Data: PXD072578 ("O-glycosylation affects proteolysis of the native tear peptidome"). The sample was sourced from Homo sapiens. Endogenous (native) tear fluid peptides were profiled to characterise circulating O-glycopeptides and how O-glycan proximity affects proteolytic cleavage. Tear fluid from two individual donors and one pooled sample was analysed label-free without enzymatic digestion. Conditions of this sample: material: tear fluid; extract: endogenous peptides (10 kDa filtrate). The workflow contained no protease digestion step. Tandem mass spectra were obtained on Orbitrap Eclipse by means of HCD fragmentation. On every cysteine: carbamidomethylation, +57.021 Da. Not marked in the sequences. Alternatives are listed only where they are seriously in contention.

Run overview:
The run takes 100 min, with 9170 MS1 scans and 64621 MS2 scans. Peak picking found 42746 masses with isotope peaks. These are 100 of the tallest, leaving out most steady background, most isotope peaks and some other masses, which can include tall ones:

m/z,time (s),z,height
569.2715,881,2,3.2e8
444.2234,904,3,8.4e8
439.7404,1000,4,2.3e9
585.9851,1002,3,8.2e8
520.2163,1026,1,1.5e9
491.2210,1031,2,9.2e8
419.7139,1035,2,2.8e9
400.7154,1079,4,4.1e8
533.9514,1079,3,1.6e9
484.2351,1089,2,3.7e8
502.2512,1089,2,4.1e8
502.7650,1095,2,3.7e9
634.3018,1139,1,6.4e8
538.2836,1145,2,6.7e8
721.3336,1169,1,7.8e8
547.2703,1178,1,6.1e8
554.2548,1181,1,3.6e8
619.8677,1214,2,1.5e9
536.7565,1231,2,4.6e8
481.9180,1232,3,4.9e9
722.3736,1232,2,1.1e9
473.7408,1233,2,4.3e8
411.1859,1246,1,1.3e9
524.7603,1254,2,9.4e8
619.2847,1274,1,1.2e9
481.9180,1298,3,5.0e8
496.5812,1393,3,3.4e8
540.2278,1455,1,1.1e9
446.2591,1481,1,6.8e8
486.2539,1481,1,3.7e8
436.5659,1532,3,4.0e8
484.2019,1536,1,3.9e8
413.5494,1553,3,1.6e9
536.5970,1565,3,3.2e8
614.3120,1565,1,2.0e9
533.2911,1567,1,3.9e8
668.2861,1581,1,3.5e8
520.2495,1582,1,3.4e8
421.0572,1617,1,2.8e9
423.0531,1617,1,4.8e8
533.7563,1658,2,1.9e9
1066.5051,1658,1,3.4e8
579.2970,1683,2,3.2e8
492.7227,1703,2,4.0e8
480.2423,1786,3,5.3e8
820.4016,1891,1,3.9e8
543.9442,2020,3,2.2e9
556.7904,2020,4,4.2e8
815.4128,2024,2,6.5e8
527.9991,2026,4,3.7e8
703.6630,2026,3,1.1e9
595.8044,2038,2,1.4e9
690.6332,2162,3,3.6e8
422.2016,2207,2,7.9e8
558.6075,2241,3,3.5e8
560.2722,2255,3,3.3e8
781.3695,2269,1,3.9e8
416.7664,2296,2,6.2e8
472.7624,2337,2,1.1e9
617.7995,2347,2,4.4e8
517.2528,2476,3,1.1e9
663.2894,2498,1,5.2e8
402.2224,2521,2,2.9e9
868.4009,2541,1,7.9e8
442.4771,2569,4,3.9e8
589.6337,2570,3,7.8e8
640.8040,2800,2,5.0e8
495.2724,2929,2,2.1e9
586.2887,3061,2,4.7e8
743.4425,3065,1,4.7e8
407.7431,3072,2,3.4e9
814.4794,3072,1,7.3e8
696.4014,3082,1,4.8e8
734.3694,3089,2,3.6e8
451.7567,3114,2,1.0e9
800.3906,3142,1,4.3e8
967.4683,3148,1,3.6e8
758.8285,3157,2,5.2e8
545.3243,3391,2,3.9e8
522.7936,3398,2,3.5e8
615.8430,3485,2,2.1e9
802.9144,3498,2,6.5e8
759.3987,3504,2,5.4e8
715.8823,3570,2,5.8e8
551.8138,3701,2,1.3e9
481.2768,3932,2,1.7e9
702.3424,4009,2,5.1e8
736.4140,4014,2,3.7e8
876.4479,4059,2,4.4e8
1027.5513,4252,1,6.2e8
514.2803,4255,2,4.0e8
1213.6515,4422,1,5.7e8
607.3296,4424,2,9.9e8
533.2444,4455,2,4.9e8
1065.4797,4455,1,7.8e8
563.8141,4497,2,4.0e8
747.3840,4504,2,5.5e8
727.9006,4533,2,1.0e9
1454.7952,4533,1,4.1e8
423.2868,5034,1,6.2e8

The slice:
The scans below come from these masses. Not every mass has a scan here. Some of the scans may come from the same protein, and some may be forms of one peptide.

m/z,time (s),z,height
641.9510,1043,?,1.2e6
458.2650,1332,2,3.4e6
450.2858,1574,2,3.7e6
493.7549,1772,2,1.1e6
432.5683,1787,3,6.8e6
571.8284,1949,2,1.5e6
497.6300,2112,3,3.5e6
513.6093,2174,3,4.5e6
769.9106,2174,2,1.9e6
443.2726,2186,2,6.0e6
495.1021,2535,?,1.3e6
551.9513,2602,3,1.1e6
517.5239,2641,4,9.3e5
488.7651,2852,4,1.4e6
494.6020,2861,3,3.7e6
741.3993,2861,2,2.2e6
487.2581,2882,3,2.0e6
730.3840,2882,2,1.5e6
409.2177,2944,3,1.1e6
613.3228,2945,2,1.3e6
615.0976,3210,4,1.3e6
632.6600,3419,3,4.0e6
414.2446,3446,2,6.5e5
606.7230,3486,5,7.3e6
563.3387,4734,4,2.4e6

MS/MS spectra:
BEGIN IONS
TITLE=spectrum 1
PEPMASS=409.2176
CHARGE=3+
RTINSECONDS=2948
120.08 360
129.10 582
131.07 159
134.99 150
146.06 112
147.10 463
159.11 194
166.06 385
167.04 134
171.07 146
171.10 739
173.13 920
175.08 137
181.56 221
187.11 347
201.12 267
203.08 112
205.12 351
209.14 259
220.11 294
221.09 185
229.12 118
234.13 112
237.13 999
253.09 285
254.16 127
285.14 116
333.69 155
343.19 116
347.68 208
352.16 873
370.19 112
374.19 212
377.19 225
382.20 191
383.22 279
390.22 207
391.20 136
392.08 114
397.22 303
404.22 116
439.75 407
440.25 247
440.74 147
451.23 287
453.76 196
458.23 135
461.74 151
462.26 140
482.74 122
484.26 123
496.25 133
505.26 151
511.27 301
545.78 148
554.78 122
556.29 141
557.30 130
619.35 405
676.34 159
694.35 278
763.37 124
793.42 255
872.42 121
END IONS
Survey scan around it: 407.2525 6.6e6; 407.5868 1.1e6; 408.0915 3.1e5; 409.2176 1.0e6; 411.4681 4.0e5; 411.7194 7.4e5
Putative peptide: VHDVKDVLDSV
Posterior probability: 99%
Other possibilities: none
Protein: Dermcidin (DCD, P81605), a common contaminant
Ions assigned:
187.11	y2-H2O+
205.12	y2+
209.14	a2+
237.13	b2+
343.19	int(DVK)
347.68	b6++
352.16	b3+
397.22	b7++
451.23	b4+
453.76	b8++
511.27	b9++
545.78	b10-H2O++
554.78	b10++
676.34	b6-H2O+
694.35	b6+
793.42	b7+

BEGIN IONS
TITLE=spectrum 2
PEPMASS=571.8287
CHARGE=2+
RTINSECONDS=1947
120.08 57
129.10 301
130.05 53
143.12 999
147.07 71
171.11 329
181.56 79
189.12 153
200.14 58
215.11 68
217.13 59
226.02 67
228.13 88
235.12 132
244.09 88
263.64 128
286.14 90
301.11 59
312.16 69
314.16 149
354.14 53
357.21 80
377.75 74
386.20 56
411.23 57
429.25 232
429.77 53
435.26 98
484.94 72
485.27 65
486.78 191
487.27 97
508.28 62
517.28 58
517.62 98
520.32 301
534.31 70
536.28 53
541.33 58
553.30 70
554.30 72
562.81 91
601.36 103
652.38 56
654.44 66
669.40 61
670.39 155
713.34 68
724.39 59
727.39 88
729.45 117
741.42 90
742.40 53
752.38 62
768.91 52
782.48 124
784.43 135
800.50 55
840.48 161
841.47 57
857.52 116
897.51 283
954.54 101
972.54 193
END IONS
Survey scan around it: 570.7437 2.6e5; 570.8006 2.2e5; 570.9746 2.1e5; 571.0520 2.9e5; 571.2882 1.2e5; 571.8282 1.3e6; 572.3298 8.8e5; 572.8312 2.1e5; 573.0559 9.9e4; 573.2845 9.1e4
Putative peptide: GLDGAKKAVGGLG
Posterior probability: 99%
Other possibilities: none
Protein: Dermcidin (DCD, P81605), a common contaminant
Ions assigned:
143.12	a2+
171.11	b2+
189.12	y2+
200.14	int(AK)
228.13	y3-H2O+
244.09	int(DGA)
286.14	b3+
486.78	y11++
534.31	b12++
562.81	prec-H2O++
601.36	y7+
652.38	b7-H2O+
670.39	b7+
724.39	b8-NH3+
729.45	y8+
741.42	b8+
800.50	y9+
840.48	b9+
857.52	y10+
897.51	b10+
954.54	b11+
972.54	y11+

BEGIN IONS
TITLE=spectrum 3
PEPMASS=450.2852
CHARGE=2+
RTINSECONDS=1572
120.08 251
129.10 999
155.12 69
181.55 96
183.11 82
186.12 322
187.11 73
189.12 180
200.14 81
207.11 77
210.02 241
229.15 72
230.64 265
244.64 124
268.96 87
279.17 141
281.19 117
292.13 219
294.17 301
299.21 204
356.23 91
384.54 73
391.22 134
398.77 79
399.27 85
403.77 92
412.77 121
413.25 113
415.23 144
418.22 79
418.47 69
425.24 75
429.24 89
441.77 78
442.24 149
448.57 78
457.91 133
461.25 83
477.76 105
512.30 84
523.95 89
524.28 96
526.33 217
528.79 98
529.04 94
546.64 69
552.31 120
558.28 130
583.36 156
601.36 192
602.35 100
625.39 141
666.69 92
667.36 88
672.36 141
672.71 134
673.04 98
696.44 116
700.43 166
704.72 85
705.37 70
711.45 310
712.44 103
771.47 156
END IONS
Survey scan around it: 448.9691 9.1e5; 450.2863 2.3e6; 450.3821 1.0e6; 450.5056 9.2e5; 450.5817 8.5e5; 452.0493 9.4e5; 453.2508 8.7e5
Putative peptide: KAVGGLGKLG
Posterior probability: 99%
Other possibilities: none
Protein: Dermcidin (DCD, P81605), a common contaminant
Ions assigned:
183.11	b2-NH3+
189.12	y2+
200.14	b2+
281.19	b3-H2O+
299.21	b3+
356.23	b4+
403.77	b9-H2O++
412.77	b9++
413.25	b5+
441.77	prec-NH3++
526.33	b6+
583.36	b7+
601.36	y7+
700.43	y8+
711.45	b8+
771.47	y9+

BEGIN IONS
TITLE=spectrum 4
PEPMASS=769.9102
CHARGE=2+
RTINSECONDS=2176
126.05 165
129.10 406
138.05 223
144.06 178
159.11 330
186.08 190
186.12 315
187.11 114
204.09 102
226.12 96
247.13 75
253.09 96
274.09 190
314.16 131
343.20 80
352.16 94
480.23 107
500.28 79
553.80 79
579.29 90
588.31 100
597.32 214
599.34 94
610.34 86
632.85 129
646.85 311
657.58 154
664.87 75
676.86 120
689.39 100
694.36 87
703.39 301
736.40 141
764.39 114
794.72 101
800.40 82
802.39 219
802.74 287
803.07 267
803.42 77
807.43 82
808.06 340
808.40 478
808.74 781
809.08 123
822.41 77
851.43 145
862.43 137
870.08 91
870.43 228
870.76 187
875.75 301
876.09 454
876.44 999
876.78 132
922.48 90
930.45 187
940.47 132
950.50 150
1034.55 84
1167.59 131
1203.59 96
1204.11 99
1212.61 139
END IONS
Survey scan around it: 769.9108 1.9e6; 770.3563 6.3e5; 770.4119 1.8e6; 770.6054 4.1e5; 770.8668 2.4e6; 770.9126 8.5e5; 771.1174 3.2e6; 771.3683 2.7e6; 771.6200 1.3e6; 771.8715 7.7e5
Putative peptide: SVGKGAVHDVKDVLD
Posterior probability: 99%
Other possibilities: none
Protein: Dermcidin (DCD, P81605), a common contaminant
Ions assigned:
159.11	a2+
187.11	b2+
226.12	b3-H2O+
247.13	y2+
343.20	int(DVK)
352.16	int(VHD)
500.28	b6+
588.31	b12-H2O++
597.32	b12++
599.34	b7+
646.85	b13++
676.86	y13++
703.39	b14++
736.40	b8+
803.42	y7+
851.43	b9+
940.47	y8+
950.50	b10+
1167.59	y11+

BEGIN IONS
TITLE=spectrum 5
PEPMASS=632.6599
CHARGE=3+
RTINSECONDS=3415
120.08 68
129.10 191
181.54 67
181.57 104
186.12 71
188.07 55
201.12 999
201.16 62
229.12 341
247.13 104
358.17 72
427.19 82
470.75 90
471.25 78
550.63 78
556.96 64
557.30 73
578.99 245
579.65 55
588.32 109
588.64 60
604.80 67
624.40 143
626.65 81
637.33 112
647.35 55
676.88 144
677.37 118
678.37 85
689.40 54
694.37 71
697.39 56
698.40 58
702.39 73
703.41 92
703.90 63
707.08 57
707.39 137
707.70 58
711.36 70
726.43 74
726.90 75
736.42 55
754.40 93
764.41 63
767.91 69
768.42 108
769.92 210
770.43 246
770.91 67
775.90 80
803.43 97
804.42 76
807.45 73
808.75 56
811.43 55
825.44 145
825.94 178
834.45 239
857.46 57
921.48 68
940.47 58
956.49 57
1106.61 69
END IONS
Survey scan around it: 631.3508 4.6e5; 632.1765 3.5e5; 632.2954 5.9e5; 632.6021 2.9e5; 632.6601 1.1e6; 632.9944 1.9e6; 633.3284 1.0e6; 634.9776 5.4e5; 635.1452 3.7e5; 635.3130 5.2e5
Compared with scan 4, the neutral mass is about 357.15 Da heavier. Shared peaks include scan 4's y2+, y7+ and y8+. Shifted by that mass, divided by the ion's charge: scan 4's b12++ to 775.90 (b15++ here), b13++ to 825.44 (b16++ here).
Putative peptide: DLESVGKGAVHDVKDVLD
Posterior probability: 90%
Other possibilities: none
Protein: Dermcidin (DCD, P81605), a common contaminant
Ions assigned:
201.12	a2+
229.12	b2+
247.13	y2+
358.17	b3+
427.19	b4-H2O+
470.75	y8++
604.80	b12++
626.65	prec-H2O+++
676.88	y13++
769.92	y15++
770.43	y15++ M+1
775.90	b15++
803.43	y7+
825.44	b16++
825.94	y16-NH3++
834.45	y16++
857.46	b9+
940.47	y8+

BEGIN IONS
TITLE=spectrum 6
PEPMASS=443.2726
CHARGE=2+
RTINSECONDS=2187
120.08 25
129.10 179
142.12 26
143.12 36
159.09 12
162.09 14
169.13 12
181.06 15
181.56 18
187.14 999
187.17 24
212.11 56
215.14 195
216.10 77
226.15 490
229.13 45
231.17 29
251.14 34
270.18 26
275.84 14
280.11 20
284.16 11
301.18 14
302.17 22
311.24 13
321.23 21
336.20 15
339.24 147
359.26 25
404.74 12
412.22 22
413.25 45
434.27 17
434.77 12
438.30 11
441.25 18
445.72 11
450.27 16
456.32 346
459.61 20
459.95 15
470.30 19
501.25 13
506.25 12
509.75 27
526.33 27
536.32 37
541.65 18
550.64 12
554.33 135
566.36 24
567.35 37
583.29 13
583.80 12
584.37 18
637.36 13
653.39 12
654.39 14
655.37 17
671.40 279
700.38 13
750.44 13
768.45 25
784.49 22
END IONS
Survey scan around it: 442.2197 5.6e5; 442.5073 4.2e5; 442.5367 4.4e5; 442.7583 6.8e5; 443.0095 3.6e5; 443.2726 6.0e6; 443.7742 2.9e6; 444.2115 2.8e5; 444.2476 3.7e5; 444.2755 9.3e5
Putative peptide: TLSQPKIV
Posterior probability: 99%
Other possibilities: none
Protein: Beta-2-microglobulin (B2M, P61769)
Ions assigned:
187.14	a2+
215.14	b2+
216.10	int(SQ)
226.15	int(PK)
231.17	y2+
284.16	b3-H2O+
302.17	b3+
336.20	y6++
339.24	int(PKI)
359.26	y3+
412.22	b4-H2O+
434.27	prec-H2O++
438.30	y4-H2O+
456.32	y4+
567.35	y5-NH3+
584.37	y5+
637.36	b6-H2O+
653.39	y6-H2O+
654.39	y6-NH3+
655.37	b6+
671.40	y6+
750.44	b7-H2O+
768.45	b7+
784.49	y7+

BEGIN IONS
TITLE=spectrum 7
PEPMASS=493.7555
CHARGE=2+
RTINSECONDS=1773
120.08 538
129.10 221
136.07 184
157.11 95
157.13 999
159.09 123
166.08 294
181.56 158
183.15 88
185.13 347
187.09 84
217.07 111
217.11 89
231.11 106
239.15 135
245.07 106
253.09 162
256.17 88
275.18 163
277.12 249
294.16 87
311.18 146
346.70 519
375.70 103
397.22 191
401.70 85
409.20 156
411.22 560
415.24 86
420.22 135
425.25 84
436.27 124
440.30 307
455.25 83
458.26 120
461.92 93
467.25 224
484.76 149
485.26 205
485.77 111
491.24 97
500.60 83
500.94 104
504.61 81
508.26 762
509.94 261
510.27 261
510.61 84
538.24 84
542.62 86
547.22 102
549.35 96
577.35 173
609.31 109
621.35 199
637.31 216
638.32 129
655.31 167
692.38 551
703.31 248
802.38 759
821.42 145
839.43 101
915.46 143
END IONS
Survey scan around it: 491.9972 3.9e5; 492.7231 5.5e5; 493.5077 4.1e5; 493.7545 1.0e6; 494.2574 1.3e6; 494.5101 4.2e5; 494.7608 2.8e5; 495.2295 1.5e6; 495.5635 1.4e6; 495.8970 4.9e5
Putative peptide: ALVRHDEF
Posterior probability: 98%
Other possibilities: none
Protein: Calumenin (CALU, O43852)
Ions assigned:
120.08	F immonium
157.13	a2+
166.08	y1+
185.13	b2+
253.09	int(HD)
277.12	y2-H2O+
346.70	b6++
401.70	y6++
411.22	b7++
440.30	b4+
484.76	prec-H2O++
508.26	int(VRHD)
538.24	int(RHDE)
547.22	y4+
577.35	b5+
692.38	b6+
703.31	y5+
802.38	y6+
821.42	b7+
915.46	y7+

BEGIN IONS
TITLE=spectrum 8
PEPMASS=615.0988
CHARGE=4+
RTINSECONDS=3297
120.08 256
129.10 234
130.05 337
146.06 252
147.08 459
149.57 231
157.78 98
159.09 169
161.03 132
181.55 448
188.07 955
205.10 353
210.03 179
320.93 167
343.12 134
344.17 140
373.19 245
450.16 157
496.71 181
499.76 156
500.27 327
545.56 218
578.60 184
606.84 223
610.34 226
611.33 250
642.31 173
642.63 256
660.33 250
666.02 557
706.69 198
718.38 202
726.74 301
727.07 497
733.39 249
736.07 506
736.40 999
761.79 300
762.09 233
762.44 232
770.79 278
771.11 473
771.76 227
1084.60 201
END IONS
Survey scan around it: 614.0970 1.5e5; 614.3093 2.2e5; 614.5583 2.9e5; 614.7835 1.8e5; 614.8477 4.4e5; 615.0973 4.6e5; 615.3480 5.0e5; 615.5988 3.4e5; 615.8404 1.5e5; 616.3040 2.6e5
Putative peptide: unknown

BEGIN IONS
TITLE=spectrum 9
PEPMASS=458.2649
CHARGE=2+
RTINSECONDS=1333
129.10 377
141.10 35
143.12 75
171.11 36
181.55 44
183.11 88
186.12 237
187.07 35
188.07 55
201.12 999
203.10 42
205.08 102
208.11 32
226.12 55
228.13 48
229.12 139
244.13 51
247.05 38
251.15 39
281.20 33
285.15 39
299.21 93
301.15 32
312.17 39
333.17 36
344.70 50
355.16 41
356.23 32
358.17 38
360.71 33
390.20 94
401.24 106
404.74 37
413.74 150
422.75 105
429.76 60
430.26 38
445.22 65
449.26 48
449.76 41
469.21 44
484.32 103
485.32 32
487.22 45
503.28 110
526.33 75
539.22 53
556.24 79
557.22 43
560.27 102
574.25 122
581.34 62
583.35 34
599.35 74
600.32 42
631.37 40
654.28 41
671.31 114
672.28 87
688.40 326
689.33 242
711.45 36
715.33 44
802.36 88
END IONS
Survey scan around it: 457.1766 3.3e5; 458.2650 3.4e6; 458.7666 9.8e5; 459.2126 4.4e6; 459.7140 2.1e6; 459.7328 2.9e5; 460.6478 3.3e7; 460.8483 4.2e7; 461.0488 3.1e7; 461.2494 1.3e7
Putative peptide: GGLGKLGKDA
Posterior probability: 99%
Other possibilities: none
Protein: Dermcidin (DCD, P81605), a common contaminant
Ions assigned:
187.07	y2-H2O+
205.08	y2+
228.13	b3+
285.15	b4+
299.21	int(LGK)
333.17	y3+
344.70	y7++
356.23	b8++
390.20	y4+
401.24	y8++
404.74	b9-H2O++
413.74	b9++
429.76	y9++
449.26	prec-H2O++
449.76	prec-NH3++
503.28	y5+
583.35	b7+
631.37	y6+
688.40	y7+
711.45	b8+

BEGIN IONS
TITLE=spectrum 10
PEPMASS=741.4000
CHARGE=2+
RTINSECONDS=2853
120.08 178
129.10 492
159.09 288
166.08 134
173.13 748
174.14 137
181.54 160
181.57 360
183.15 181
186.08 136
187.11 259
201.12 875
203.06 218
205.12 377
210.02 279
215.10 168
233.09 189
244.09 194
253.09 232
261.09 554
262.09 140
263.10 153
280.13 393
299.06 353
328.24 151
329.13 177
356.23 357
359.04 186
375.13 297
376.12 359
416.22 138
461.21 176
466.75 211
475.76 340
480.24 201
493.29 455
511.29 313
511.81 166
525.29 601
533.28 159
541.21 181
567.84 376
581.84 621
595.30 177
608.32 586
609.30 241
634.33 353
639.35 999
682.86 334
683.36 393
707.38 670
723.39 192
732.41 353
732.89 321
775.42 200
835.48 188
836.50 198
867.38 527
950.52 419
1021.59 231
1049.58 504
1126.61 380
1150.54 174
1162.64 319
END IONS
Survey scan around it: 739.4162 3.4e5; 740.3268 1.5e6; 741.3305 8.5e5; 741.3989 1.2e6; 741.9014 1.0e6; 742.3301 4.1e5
Compared with scan 1, the neutral mass is about 256.15 Da heavier. Recurring here: that scan's y2+. Moved by the same mass, divided by the ion's charge: that scan's b2+ to 493.29 (b5+ here), b3+ to 608.32 (b6+ here), b4+ to 707.38 (b7+ here), b6+ to 950.52 (b9+ here), b6++ to 475.76 (b9++ here).
Putative peptide: KGAVHDVKDVLDSV
Posterior probability: 99%
Other possibilities: none
Protein: Dermcidin (DCD, P81605), a common contaminant
Ions assigned:
187.11	y2-H2O+
205.12	y2+
328.24	a4+
356.23	b4+
466.75	b9-H2O++
475.76	b9++
493.29	b5+
525.29	b10++
581.84	b11++
608.32	b6+
639.35	b12++
682.86	b13++
683.36	b13++ M+1
707.38	b7+
732.89	prec-NH3++
775.42	y7+
835.48	b8+
950.52	b9+
1021.59	a10+
1049.58	b10+
1162.64	b11+

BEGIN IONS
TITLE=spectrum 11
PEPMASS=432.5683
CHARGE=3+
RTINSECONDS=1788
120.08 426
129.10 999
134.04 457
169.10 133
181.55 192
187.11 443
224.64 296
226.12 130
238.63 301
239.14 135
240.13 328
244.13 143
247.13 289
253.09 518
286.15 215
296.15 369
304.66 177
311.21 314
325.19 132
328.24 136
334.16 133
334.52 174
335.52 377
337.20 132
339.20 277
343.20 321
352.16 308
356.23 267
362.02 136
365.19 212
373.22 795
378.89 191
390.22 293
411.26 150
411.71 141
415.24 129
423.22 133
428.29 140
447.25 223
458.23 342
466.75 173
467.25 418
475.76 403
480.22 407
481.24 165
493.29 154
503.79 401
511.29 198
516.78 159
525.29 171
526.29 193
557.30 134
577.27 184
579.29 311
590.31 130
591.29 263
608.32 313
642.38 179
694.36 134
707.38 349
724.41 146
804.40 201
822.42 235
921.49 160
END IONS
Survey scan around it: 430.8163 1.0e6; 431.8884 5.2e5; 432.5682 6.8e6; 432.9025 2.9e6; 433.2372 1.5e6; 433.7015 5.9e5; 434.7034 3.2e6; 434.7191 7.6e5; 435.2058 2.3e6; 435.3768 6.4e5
Relative to scan 10, the neutral mass is about 186.10 Da lighter. Shared peaks include that scan's b4+, b5+, b6+, b7+, b9++ and b10++.
Putative peptide: KGAVHDVKDVLD
Posterior probability: 99%
Other possibilities: none
Protein: Dermcidin (DCD, P81605), a common contaminant
Ions assigned:
120.08	b3-H2O++
134.04	y1+
169.10	b2-NH3+
238.63	b5-NH3++
240.13	b3-NH3+
247.13	y2+
296.15	b6-NH3++
304.66	b6++
328.24	a4+
339.20	b4-NH3+
343.20	int(DVK)
352.16	int(VHD)
356.23	b4+
365.19	int(GAVH)
466.75	b9-H2O++
467.25	b9-NH3++
475.76	b9++
493.29	b5+
516.78	b10-NH3++
525.29	b10++
590.31	b6-H2O+
591.29	b6-NH3+
608.32	b6+
707.38	b7+

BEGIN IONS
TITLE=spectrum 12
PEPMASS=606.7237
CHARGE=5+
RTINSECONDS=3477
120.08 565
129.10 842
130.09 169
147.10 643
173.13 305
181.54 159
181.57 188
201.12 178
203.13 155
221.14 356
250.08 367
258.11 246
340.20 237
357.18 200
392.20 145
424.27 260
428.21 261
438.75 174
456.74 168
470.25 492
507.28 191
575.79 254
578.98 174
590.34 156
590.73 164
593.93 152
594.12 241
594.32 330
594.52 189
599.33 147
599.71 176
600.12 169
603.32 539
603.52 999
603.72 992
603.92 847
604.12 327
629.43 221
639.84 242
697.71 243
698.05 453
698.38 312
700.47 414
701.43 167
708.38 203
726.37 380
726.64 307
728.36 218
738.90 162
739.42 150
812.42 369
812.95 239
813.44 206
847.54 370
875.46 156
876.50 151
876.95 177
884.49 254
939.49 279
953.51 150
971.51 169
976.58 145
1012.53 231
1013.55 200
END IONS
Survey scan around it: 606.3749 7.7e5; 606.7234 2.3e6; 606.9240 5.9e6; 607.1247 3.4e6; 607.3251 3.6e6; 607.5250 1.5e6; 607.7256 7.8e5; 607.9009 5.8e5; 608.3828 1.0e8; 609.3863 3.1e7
Putative peptide: unassigned

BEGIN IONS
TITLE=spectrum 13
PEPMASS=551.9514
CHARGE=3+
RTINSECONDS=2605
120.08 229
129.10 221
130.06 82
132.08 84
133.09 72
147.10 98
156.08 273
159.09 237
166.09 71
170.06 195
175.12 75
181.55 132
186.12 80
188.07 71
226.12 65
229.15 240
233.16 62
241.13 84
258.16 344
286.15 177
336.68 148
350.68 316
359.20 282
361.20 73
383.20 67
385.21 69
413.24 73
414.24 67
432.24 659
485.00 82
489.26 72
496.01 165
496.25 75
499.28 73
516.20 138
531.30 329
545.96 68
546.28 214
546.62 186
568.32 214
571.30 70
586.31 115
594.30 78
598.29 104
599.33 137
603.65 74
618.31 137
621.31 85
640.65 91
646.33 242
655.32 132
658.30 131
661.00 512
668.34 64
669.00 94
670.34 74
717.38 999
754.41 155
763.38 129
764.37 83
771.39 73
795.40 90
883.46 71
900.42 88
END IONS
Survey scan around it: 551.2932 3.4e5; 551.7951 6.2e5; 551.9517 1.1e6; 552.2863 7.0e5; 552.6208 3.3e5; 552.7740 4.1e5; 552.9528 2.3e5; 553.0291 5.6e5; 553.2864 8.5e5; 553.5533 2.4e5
Putative peptide: KDAVEDLESVGKGAVH
Posterior probability: 99%
Other possibilities: none
Protein: Dermcidin (DCD, P81605), a common contaminant
Ions assigned:
156.08	y1+
226.12	b2-H2O+
383.20	y4+
414.24	b4+
546.28	prec-NH3+++
568.32	y6+
658.30	b6+
670.34	y13++
754.41	y8+
763.38	y15++
771.39	b7+
883.46	y9+
900.42	b8+

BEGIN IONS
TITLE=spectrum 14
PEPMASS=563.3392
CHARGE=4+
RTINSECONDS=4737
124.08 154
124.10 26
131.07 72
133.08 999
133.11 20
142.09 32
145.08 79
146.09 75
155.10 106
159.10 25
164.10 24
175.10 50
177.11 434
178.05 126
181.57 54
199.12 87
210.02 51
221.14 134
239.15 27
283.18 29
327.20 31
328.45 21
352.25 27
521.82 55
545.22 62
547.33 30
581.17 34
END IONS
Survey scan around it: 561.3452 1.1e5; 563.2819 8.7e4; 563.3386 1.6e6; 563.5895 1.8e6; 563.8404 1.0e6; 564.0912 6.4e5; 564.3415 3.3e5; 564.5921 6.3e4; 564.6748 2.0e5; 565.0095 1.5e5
Putative peptide: unassigned

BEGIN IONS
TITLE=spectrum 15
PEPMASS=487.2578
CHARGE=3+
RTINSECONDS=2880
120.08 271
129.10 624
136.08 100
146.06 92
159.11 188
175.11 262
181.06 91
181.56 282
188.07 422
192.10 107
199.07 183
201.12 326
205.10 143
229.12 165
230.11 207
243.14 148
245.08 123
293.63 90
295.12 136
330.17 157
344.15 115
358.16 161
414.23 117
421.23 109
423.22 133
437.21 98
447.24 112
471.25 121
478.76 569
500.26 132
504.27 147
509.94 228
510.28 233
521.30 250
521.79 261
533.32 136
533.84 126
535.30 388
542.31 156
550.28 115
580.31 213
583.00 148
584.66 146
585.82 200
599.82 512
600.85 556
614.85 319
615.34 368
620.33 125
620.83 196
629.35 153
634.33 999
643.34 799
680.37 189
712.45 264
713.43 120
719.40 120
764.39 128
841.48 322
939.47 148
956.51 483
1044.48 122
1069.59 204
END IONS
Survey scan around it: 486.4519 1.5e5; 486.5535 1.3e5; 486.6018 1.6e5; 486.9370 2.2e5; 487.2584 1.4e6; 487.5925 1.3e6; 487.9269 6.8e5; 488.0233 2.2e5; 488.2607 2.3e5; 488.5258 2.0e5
Putative peptide: KLGKDAVEDLESVG
Posterior probability: 90%
Other possibilities: none
Protein: Dermcidin (DCD, P81605), a common contaminant
Ions assigned:
175.11	y2+
478.76	b9++
504.27	y5+
535.30	b10++
599.82	b11++
634.33	b12-H2O++
643.34	b12++
841.48	b8+
939.47	b9-NH3+
956.51	b9+
1069.59	b10+

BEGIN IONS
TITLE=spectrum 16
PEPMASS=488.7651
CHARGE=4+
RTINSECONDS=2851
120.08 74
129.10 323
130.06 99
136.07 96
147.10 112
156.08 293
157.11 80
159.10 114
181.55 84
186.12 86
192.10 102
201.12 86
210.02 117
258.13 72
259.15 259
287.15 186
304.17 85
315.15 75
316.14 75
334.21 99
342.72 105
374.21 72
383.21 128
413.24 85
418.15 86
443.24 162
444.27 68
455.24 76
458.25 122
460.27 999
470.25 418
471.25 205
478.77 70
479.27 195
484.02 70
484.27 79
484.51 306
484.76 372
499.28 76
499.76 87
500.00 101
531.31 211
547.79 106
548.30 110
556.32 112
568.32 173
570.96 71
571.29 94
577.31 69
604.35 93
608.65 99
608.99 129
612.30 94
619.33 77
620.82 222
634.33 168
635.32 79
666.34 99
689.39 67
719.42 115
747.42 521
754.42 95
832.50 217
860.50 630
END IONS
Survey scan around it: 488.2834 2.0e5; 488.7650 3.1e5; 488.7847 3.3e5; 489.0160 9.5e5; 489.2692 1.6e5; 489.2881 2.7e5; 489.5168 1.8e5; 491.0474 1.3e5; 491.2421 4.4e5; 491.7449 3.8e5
Against scan 13, the neutral mass is about 298.20 Da heavier. The peaks in common include that scan's y1+, y4+, y6+ and y8+.
Putative peptide: KLGKDAVEDLESVGKGAVH
Posterior probability: 90%
Other possibilities: none
Protein: Dermcidin (DCD, P81605), a common contaminant
Ions assigned:
156.08	y1+
383.21	y4+
470.25	b9-NH3++
484.27	prec-H2O++++
484.51	prec-NH3++++
484.76	prec-NH3++++ M+1
568.32	y6+
570.96	y17+++
608.65	y18+++
612.30	y12-NH3++
620.82	y12++
634.33	b12-H2O++
754.42	y8+

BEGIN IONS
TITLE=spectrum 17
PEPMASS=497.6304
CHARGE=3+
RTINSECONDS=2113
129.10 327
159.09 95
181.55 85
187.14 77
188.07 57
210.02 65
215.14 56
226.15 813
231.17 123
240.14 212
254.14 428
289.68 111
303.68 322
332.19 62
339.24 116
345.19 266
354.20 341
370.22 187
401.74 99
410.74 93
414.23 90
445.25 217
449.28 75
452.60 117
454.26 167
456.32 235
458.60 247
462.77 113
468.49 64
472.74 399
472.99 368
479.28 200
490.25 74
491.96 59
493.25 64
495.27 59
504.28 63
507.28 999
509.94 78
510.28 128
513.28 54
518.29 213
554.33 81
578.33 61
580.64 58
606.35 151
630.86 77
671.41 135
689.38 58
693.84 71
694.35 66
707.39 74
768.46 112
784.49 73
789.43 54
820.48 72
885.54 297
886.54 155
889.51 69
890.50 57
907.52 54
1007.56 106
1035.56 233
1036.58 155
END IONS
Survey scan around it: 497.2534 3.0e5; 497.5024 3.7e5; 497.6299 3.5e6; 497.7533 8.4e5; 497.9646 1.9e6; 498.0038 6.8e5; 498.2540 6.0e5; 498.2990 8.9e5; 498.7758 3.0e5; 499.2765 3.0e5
Relative to scan 6, this peptide measures about 605.34 Da heavier. The peaks in common include scan 6's y2+, y4+, y6+ and y7+. Moved by the same mass: that scan's b2+ to 820.48 (b7+ here), b3+ to 907.52 (b8+ here).
Putative peptide: RVNHVTLSQPKIV
Posterior probability: 99%
Other possibilities: none
Protein: Beta-2-microglobulin (B2M, P61769)
Ions assigned:
226.15	int(PK)
231.17	y2+
254.14	b4++
303.68	b5++
339.24	int(PKI)
345.19	b6-H2O++
354.20	b6++
370.22	b3+
401.74	b7-H2O++
410.74	b7++
445.25	b8-H2O++
454.26	b8++
456.32	y4+
490.25	b4-NH3+
491.96	prec-NH3+++
507.28	b4+
518.29	b9++
606.35	b5+
630.86	b11++
671.41	y6+
689.38	b6-H2O+
707.39	b6+
784.49	y7+
820.48	b7+
885.54	y8+
889.51	b8-H2O+
907.52	b8+
1035.56	b9+

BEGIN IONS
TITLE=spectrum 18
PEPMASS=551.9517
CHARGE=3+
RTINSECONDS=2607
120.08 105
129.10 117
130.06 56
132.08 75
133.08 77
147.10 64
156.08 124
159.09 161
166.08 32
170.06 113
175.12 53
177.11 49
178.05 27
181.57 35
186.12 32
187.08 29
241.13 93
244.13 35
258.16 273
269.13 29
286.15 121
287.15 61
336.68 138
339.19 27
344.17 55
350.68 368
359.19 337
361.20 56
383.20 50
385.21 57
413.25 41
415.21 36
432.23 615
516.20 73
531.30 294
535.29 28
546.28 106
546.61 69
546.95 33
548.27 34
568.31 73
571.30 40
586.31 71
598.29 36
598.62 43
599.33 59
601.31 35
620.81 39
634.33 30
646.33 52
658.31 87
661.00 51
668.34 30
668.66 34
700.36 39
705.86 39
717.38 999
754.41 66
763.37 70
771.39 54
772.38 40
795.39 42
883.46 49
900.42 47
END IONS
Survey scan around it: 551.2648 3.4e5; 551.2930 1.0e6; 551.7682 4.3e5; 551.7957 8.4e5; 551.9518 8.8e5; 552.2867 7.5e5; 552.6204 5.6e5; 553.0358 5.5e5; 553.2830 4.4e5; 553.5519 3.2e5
The same precursor as scan 13 and at about the same time. Recurring here: scan 13's b7+, b8+, y1+, y4+, y6+, y8+, y9+ and y15++.
Putative peptide: KDAVEDLESVGKGAVH
Posterior probability: 90%
Other possibilities: none
Protein: Dermcidin (DCD, P81605), a common contaminant
Ions assigned:
156.08	y1+
244.13	b2+
383.20	y4+
546.28	prec-NH3+++
568.31	y6+
620.81	y12++
700.36	b14++
705.86	y14++
754.41	y8+
763.37	y15++
771.39	b7+
883.46	y9+
900.42	b8+

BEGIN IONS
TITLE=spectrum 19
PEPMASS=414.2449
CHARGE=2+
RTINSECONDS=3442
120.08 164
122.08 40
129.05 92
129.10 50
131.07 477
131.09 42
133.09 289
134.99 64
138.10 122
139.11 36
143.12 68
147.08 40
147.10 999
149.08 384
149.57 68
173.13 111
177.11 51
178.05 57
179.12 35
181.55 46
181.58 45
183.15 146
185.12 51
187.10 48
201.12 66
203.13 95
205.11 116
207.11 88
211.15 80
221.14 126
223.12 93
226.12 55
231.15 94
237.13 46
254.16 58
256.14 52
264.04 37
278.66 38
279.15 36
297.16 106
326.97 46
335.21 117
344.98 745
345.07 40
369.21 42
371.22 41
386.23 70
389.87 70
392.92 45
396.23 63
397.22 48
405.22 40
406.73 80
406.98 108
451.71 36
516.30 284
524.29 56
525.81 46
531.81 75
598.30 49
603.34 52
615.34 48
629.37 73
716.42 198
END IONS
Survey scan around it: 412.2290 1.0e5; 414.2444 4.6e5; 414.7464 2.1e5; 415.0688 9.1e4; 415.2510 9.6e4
Putative peptide: not identified

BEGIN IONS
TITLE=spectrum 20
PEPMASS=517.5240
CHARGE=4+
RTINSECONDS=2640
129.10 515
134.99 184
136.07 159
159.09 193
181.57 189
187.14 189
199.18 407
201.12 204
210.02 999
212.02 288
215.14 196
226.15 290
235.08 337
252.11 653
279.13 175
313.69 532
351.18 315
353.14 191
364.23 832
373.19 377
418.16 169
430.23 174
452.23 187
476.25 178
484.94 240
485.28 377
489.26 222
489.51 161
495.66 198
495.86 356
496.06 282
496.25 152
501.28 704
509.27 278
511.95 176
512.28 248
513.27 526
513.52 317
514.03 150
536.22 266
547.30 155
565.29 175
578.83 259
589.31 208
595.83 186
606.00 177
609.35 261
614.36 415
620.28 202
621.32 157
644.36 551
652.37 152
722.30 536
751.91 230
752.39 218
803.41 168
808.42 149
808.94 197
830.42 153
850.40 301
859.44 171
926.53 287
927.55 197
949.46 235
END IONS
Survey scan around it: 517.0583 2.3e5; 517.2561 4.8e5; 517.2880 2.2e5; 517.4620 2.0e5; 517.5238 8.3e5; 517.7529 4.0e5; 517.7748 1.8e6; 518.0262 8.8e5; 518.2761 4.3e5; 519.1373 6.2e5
Putative peptide: NHVTLSQPKIVKWDRDM
Posterior probability: 99%
Other possibilities: none
Protein: Beta-2-microglobulin (B2M, P61769)
Ions assigned:
159.09	W immonium
235.08	b2-NH3+
252.11	b2+
351.18	b3+
353.14	y5-NH3++
430.23	b8-H2O++
452.23	b4+
513.27	prec-NH3++++
513.52	prec-NH3++++ M+1
536.22	y4+
547.30	b5-H2O+
595.83	y9++
606.00	y15+++
609.35	b11++
644.36	y10++
722.30	y5+
751.91	y12++
808.42	y13++
850.40	y6+
859.44	b8-H2O+
949.46	y7+

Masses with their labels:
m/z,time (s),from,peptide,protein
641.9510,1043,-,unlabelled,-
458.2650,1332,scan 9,GGLGKLGKDA,"DCD, a contaminant"
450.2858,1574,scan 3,KAVGGLGKLG,"DCD, a contaminant"
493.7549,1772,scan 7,ALVRHDEF,CALU
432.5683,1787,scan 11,KGAVHDVKDVLD,"DCD, a contaminant"
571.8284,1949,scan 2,GLDGAKKAVGGLG,"DCD, a contaminant"
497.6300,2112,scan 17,RVNHVTLSQPKIV,B2M
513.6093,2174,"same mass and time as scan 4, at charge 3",SVGKGAVHDVKDVLD,"DCD, a contaminant"
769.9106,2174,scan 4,SVGKGAVHDVKDVLD,"DCD, a contaminant"
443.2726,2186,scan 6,TLSQPKIV,B2M
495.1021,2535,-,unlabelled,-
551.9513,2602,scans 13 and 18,KDAVEDLESVGKGAVH,"DCD, a contaminant"
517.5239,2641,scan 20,NHVTLSQPKIVKWDRDM,B2M
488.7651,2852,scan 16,KLGKDAVEDLESVGKGAVH,"DCD, a contaminant"
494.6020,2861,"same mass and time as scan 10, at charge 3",KGAVHDVKDVLDSV,"DCD, a contaminant"
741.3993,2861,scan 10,KGAVHDVKDVLDSV,"DCD, a contaminant"
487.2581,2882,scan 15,KLGKDAVEDLESVG,"DCD, a contaminant"
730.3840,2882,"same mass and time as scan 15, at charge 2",KLGKDAVEDLESVG,"DCD, a contaminant"
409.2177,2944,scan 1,VHDVKDVLDSV,"DCD, a contaminant"
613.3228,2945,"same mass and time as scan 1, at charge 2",VHDVKDVLDSV,"DCD, a contaminant"
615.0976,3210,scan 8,unlabelled,-
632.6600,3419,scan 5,DLESVGKGAVHDVKDVLD,"DCD, a contaminant"
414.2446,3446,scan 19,unlabelled,-
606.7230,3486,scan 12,unlabelled,-
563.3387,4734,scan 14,unlabelled,-

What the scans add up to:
- Scans 1, 2, 3, 4, 5, 9, 10, 11, 13, 15, 16 and 18: 11 peptides of Dermcidin (DCD, P81605), a common contaminant. These scans cover residues 69-109 of its 110 residues.
- Scans 6, 17 and 20: 3 peptides of Beta-2-microglobulin (B2M, P61769). These scans cover residues 101-119 of its 119 residues.